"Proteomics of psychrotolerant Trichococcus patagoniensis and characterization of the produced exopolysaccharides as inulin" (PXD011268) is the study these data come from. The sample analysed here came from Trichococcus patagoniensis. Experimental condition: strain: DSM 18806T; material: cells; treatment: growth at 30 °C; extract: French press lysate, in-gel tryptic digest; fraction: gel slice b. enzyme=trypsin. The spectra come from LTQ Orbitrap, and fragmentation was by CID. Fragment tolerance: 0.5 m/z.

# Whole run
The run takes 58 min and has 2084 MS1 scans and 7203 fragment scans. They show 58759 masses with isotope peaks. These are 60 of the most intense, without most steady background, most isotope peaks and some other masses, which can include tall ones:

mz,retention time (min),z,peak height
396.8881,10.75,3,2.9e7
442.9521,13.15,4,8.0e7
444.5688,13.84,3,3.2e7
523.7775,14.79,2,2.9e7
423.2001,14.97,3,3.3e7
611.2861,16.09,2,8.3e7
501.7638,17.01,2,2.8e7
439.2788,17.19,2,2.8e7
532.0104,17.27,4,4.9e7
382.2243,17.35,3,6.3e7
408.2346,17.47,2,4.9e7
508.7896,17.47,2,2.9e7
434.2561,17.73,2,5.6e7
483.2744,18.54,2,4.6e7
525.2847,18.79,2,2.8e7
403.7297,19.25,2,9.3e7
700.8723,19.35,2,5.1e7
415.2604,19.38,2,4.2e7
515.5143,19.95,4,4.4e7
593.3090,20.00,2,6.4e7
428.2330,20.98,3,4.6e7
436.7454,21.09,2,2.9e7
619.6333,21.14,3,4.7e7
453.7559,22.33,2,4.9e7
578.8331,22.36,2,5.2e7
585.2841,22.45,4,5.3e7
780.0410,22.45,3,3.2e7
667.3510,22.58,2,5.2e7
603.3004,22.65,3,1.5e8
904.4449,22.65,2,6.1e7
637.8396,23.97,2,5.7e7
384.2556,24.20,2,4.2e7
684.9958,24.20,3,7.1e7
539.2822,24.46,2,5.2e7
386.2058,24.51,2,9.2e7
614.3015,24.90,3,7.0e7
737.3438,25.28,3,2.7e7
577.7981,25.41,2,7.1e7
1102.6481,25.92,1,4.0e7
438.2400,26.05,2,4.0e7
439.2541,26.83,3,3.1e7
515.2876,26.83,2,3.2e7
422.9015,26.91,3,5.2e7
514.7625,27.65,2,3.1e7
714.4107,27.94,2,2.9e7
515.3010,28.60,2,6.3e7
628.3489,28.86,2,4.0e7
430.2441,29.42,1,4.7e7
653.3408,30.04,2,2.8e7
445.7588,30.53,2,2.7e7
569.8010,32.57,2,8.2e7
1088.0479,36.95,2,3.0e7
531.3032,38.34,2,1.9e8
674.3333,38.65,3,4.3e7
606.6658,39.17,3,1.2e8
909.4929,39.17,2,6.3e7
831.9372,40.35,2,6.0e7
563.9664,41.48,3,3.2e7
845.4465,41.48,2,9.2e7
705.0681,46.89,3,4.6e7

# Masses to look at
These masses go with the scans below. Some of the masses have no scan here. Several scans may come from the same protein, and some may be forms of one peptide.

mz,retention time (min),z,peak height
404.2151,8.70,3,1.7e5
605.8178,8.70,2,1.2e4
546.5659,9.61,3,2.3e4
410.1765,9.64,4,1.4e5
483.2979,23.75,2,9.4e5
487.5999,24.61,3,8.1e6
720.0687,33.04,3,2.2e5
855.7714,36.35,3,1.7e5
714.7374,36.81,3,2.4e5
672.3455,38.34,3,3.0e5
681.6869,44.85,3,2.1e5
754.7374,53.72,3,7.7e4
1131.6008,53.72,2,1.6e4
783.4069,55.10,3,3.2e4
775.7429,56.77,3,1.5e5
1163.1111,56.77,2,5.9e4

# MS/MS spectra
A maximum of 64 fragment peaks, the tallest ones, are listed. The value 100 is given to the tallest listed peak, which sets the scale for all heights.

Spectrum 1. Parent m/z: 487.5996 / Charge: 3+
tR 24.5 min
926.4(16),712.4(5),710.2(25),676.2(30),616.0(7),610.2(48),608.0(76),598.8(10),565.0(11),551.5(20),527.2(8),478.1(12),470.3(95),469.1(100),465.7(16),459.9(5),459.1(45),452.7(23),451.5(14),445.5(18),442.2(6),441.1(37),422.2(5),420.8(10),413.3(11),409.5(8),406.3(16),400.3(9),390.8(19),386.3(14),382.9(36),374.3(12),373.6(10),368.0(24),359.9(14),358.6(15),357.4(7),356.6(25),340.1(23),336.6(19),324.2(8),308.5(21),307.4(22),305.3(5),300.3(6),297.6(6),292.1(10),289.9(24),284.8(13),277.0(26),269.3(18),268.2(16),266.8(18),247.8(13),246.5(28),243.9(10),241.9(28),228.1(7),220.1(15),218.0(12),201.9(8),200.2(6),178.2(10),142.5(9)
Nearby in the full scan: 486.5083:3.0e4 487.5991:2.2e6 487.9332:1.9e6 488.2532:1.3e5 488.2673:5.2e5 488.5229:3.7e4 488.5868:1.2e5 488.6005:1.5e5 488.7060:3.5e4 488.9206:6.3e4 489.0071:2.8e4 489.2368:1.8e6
Top hit: unidentified

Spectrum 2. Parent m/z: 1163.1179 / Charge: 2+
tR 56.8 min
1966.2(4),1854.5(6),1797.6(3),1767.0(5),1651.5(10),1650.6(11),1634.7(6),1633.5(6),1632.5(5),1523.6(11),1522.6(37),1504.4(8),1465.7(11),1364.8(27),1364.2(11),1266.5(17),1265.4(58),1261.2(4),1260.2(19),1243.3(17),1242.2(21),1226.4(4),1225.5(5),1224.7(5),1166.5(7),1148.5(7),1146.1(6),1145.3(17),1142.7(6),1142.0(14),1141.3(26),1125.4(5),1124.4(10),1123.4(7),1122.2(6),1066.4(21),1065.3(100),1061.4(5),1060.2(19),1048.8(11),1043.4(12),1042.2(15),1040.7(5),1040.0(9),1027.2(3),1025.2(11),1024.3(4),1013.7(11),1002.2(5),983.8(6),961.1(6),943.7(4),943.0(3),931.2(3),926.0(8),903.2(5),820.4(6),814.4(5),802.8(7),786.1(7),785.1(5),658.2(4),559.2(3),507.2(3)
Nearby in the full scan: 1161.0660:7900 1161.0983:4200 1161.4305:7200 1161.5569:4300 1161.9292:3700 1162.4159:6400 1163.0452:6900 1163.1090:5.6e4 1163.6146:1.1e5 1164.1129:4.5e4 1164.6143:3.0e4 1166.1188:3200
Top hit: LDAGNGFQGTVVTPFFDSLLVK
Assignment confidence: 0.99
Peak assignments:
y9	1065.3
y11	1265.4
y14	1522.6
y12	1364.8
b12-H2O	1141.3
y9 M+1	1066.4
b13-H2O	1242.2
b11	1060.2
b13	1260.2
y11 M+1	1266.5
b11-H2O	1042.2
b11-H2O M+1	1043.4
y20++	1048.8
y19++	1013.7
y15	1650.6
y14 M+1	1523.6
y13	1465.7
y20-H2O++	1040.0
b15	1504.4
y10-H2O	1148.5
b8-NH3	786.1
y10	1166.5
b10	961.1
b8-H2O	785.1
y15-H2O	1632.5
b7-NH3	658.2
b13 M+1	1261.2
y16	1797.6
y5	559.2

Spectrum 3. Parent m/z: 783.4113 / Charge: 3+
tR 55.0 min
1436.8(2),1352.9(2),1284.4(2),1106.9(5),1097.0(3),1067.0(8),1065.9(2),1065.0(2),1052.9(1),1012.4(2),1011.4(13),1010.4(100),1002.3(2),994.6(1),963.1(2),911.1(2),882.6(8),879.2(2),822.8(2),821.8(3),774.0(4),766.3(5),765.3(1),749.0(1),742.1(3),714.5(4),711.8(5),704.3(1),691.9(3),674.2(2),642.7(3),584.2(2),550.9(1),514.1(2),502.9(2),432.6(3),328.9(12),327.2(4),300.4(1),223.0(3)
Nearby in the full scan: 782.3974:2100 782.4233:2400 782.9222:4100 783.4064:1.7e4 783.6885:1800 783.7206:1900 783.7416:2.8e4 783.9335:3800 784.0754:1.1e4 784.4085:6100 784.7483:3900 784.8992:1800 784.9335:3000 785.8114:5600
Top hit: TNIPFMFNVITHPIFVSGDAK
Assignment confidence: 0.90
Peak assignments:
y18++	1010.4
b3	328.9
y19++	1067.0
y19+++	711.8
y12++	642.7
y18+++	674.2
y12	1284.4
b6	704.3

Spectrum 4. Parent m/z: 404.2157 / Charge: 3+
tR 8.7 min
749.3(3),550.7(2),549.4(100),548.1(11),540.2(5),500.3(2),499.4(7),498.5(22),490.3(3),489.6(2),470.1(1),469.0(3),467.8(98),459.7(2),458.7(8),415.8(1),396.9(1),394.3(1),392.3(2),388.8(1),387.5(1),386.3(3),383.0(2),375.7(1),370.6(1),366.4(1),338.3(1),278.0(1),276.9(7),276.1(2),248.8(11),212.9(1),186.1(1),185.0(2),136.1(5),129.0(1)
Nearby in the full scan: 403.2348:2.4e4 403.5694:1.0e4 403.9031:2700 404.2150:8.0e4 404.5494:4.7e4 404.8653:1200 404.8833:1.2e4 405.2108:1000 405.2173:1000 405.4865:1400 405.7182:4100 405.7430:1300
Top hit: IYGKTEEATAK
Assignment confidence: 0.90
Peak assignments:
y10++	549.4
y9++	467.8
y9-H2O++	458.7
immonium Y	136.1
y10-H2O++	540.2
y7	749.3

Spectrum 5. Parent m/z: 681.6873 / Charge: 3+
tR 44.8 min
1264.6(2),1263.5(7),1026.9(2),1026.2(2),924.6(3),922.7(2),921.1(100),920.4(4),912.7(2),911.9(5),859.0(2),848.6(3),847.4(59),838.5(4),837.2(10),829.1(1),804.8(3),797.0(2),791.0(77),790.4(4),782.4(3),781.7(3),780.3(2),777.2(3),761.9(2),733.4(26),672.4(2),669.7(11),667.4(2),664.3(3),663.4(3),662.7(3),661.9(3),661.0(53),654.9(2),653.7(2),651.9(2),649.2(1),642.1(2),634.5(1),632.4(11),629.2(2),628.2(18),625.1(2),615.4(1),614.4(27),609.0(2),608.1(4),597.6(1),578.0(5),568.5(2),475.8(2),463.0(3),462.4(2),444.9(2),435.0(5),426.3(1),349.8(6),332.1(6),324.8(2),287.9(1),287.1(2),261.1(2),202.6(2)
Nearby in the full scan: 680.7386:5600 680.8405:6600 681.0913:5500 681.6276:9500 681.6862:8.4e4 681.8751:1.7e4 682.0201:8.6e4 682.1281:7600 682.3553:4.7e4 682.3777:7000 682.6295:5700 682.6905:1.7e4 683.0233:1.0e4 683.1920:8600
Top hit: TTFIDTTPELFEFPKTR
Assignment confidence: 0.99
Peak assignments:
y15++	921.1
y13++	791.0
y14++	847.4
b6-H2O	661.0
y15+++	614.4
y12++	733.4
y10++	632.4
y10	1263.5
b3-H2O	332.1
y15-H2O++	911.9
b5	578.0
y13-H2O++	781.7
b6-H2O M+1	661.9
b4	463.0
y6	777.2
b7	780.3
y10 M+1	1264.6

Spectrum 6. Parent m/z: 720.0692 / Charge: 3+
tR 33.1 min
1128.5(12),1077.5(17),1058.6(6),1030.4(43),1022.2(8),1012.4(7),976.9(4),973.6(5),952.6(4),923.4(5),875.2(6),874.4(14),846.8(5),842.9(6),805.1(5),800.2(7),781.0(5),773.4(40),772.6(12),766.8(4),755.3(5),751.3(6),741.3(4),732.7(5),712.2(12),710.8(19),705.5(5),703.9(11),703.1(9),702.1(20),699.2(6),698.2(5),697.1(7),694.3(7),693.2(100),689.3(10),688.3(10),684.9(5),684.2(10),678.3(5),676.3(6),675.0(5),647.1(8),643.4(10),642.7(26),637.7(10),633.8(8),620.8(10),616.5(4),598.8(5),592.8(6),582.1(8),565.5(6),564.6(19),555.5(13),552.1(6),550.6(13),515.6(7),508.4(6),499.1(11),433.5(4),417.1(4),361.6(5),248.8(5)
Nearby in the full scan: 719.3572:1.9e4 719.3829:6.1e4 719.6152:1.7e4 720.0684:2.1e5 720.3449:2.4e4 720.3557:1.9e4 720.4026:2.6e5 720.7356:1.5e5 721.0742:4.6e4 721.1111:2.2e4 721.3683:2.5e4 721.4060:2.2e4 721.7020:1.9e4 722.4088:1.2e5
Top hit: KIAAQAVVM(+15.99)SIGVTPETSLAR
Assignment confidence: 0.90
Peak assignments:
b14++	693.2
y10	1030.4
y7	773.4
b13++	642.7
b11++	564.6
y8	874.4
b11	1128.5
b10++	508.4
y6	676.3
y7-H2O	755.3
y9	973.6
y18++	923.4

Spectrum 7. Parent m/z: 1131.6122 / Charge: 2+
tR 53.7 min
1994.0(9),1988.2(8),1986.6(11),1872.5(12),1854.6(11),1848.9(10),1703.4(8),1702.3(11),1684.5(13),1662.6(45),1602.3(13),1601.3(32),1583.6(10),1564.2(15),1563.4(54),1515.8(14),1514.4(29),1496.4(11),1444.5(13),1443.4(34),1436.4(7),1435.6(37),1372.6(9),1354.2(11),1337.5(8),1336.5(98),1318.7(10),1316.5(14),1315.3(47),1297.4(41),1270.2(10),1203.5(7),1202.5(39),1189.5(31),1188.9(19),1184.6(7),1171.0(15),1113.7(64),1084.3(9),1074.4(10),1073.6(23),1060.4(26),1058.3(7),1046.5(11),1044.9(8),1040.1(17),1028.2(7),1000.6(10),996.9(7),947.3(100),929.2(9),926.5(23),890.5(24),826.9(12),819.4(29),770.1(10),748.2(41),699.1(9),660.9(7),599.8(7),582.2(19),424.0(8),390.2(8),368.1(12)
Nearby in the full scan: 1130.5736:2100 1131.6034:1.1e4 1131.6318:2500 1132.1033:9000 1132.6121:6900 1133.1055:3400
Top hit: GVIGSSVVQVFELGAASTGLNEK
Assignment confidence: 0.99
Peak assignments:
y10	947.3
y13	1336.5
y15	1563.4
b13	1315.3
y16	1662.6
y7	748.2
b12	1202.5
y14	1435.6
b15	1443.4
y12	1189.5
y8	819.4
y11	1060.4
y9	890.5
b11	1073.6
b10	926.5
b7-H2O	582.2
b13 M+1	1316.5
b15 M+1	1444.5
y18	1848.9
b17-H2O	1583.6
b8	699.1
b14	1372.6
y10-H2O	929.2
y13 M+1	1337.5
y3	390.2
b12-H2O	1184.6
y20++	996.9
b12 M+1	1203.5

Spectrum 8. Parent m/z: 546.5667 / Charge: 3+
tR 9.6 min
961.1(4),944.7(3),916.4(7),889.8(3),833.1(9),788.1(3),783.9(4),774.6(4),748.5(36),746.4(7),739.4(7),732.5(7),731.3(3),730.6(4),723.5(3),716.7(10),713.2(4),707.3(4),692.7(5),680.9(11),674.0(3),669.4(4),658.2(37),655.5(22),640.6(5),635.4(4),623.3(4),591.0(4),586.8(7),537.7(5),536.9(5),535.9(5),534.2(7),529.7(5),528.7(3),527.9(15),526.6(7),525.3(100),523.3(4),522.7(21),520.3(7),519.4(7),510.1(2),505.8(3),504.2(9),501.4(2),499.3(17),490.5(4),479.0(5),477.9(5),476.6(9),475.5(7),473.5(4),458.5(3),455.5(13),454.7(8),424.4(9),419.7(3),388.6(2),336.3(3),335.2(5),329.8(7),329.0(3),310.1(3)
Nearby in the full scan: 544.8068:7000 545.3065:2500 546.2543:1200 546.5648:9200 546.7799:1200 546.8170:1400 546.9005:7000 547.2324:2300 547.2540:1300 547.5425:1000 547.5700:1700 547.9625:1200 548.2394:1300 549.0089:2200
Top hit: AAADHM(+15.99)YGM(+15.99)PHNYK
Assignment confidence: 0.99
Peak assignments:
y5	658.2
y12++	748.5
y10++	655.5
y12+++	499.3
y3	424.4
b8	833.1
b4	329.0
y2	310.1

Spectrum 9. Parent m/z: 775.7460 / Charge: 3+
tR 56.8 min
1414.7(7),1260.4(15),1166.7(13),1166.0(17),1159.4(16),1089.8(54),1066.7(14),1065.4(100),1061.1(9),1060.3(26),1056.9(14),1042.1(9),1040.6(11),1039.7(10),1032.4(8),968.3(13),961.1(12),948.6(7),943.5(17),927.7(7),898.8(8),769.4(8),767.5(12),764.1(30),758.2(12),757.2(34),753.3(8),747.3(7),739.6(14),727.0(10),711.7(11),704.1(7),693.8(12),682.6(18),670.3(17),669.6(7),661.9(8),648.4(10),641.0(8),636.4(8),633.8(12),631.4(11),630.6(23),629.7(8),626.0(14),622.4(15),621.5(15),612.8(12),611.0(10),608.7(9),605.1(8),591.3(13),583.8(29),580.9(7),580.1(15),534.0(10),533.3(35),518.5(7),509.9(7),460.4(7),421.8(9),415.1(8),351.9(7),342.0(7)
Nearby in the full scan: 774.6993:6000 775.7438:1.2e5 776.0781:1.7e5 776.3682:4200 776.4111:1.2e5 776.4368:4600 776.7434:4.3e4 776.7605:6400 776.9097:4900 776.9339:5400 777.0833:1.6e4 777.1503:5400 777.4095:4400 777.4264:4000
The same neutral mass as scan 2, in a different charge state and at about the same time. Shared peaks include that scan's b10, b11, b13, y9 and y10.
Top hit: LDAGNGFQGTVVTPFFDSLLVK
Assignment confidence: 0.90
Peak assignments:
y9	1065.4
b21++	1089.8
y9++	533.3
y10++	583.8
b11	1060.3
b13++	630.6
y12++	682.6
b14-H2O++	670.3
b12	1159.4
b13	1260.4
b12++	580.1
y10	1166.7
y8	968.3
y11++	633.8
b10	961.1
b11 M+1	1061.1
y3-NH3	342.0

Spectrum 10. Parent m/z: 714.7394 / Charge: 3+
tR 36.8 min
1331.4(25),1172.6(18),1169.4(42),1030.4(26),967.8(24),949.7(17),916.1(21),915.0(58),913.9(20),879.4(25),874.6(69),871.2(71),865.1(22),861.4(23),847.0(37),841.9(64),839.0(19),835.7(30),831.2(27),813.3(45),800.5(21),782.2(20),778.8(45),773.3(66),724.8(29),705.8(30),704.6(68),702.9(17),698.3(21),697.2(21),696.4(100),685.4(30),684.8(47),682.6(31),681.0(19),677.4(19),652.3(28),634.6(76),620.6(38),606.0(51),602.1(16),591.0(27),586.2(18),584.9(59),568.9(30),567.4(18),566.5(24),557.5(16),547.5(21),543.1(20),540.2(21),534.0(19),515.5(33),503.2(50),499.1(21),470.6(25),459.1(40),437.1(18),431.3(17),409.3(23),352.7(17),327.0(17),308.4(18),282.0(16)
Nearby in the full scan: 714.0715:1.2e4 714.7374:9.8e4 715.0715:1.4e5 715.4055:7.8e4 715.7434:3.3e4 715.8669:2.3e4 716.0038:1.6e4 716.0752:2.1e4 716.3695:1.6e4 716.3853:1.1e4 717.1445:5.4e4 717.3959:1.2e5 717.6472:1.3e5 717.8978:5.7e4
Compared with scan 6, the neutral mass is about 15.99 Da lighter. Shared peaks include that scan's y7 and y8. Shifted by that mass, divided by the ion's charge: that scan's b13++ to 634.6, b14++ to 685.4.
Top hit: KIAAQAVVMSIGVTPETSLAR
Assignment confidence: 0.90
Peak assignments:
b13++	634.6
y8	874.6
y7	773.3
y10++	515.5
b7	682.6
b14++	685.4
y5	547.5

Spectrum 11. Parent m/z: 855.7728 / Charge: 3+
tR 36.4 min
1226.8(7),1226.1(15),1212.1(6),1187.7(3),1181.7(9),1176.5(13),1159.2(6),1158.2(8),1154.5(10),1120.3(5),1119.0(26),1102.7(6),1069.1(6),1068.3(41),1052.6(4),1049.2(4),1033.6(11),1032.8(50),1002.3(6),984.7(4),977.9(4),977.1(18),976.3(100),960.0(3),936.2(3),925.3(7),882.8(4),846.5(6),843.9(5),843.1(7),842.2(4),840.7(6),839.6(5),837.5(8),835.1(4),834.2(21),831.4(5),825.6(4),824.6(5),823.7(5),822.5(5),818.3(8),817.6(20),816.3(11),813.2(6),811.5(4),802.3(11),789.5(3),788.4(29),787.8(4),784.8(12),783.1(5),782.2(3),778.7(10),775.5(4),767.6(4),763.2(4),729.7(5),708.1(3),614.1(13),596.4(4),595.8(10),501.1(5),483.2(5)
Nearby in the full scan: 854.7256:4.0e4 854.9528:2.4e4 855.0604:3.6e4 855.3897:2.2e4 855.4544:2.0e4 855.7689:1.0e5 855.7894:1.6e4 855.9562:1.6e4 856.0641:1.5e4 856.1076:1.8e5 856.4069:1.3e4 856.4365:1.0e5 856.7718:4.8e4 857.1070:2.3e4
Top hit: AADATALPAGGALAVDRDNFSAYVTK
Assignment confidence: 0.90
Peak assignments:
y19++	976.3
y20++	1032.8
y21++	1068.3
y22++	1119.0
b7	614.1
y23++	1154.5
y24++	1212.1
b6	501.1

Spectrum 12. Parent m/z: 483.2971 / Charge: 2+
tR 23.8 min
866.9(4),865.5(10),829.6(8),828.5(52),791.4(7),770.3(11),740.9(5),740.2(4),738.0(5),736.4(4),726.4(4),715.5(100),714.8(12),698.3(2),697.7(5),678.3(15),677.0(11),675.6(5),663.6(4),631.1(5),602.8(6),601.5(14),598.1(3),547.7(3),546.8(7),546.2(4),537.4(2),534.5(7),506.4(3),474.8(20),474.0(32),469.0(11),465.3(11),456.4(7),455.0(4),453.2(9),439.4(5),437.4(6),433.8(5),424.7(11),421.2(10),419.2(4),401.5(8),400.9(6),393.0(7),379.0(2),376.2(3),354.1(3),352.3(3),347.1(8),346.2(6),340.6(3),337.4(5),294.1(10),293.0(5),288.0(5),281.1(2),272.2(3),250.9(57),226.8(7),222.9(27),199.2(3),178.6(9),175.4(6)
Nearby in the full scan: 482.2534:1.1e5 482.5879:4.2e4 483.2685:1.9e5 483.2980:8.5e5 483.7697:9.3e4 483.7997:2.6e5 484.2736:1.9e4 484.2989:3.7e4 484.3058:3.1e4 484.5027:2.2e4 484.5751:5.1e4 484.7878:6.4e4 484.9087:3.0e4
Top hit: HLNSLIIR
Assignment confidence: 0.99
Peak assignments:
y6	715.5
b2	250.9
y7	828.5
p-H2O++	474.0
b6	678.3
y5	601.5
y7 M+1	829.6
y3	401.5
b3-H2O	347.1
b7	791.4

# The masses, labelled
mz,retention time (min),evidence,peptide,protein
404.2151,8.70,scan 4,IYGKTEEATAK,DUF4097 and DUF4098 domain-containing protein YvlB (A0A2T5IMF2)
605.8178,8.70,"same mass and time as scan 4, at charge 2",IYGKTEEATAK,DUF4097 and DUF4098 domain-containing protein YvlB (A0A2T5IMF2)
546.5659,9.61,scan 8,AAADHM(+15.99)YGM(+15.99)PHNYK,"NADPH-dependent 2,4-dienoyl-CoA reductase/sulfur reductase-like enzyme (A0A2T5IKY5)"
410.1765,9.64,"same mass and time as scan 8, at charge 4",AAADHM(+15.99)YGM(+15.99)PHNYK,"NADPH-dependent 2,4-dienoyl-CoA reductase/sulfur reductase-like enzyme (A0A2T5IKY5)"
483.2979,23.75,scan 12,HLNSLIIR,trmFO
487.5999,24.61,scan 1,unlabelled,-
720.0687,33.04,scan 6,KIAAQAVVM(+15.99)SIGVTPETSLAR,"NADPH-dependent 2,4-dienoyl-CoA reductase/sulfur reductase-like enzyme (A0A2T5IKY5)"
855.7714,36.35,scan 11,AADATALPAGGALAVDRDNFSAYVTK,trmFO
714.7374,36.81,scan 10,KIAAQAVVMSIGVTPETSLAR,"NADPH-dependent 2,4-dienoyl-CoA reductase/sulfur reductase-like enzyme (A0A2T5IKY5)"
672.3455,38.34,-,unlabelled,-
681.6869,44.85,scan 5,TTFIDTTPELFEFPKTR,Pyruvate carboxylase (A0A2T5IMW3)
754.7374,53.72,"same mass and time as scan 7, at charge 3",GVIGSSVVQVFELGAASTGLNEK,"NADPH-dependent 2,4-dienoyl-CoA reductase/sulfur reductase-like enzyme (A0A2T5IKY5)"
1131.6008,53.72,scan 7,GVIGSSVVQVFELGAASTGLNEK,"NADPH-dependent 2,4-dienoyl-CoA reductase/sulfur reductase-like enzyme (A0A2T5IKY5)"
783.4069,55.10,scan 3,TNIPFMFNVITHPIFVSGDAK,Pyruvate carboxylase (A0A2T5IMW3)
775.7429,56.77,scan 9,LDAGNGFQGTVVTPFFDSLLVK,Pyruvate carboxylase (A0A2T5IMW3)
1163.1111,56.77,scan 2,LDAGNGFQGTVVTPFFDSLLVK,Pyruvate carboxylase (A0A2T5IMW3)

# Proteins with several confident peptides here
- Scans 2, 3, 5 and 9: 3 peptides of Pyruvate carboxylase (C8U37_10548, A0A2T5IMW3). These scans cover residues 372-393 and 422-459 of its 1143 residues.
- Scans 6, 7, 8 and 10: 3 peptides of NADPH-dependent 2,4-dienoyl-CoA reductase/sulfur reductase-like enzyme (C8U37_10848, A0A2T5IKY5). These scans cover residues 232-252 and 309-345 of its 565 residues.
- Scans 11 and 12: 2 peptides of Methylenetetrahydrofolate--tRNA-(uracil-5-)-methyltransferase TrmFO (trmFO, A0A2T5IKV3). These scans cover residues 75-108 of its 436 residues.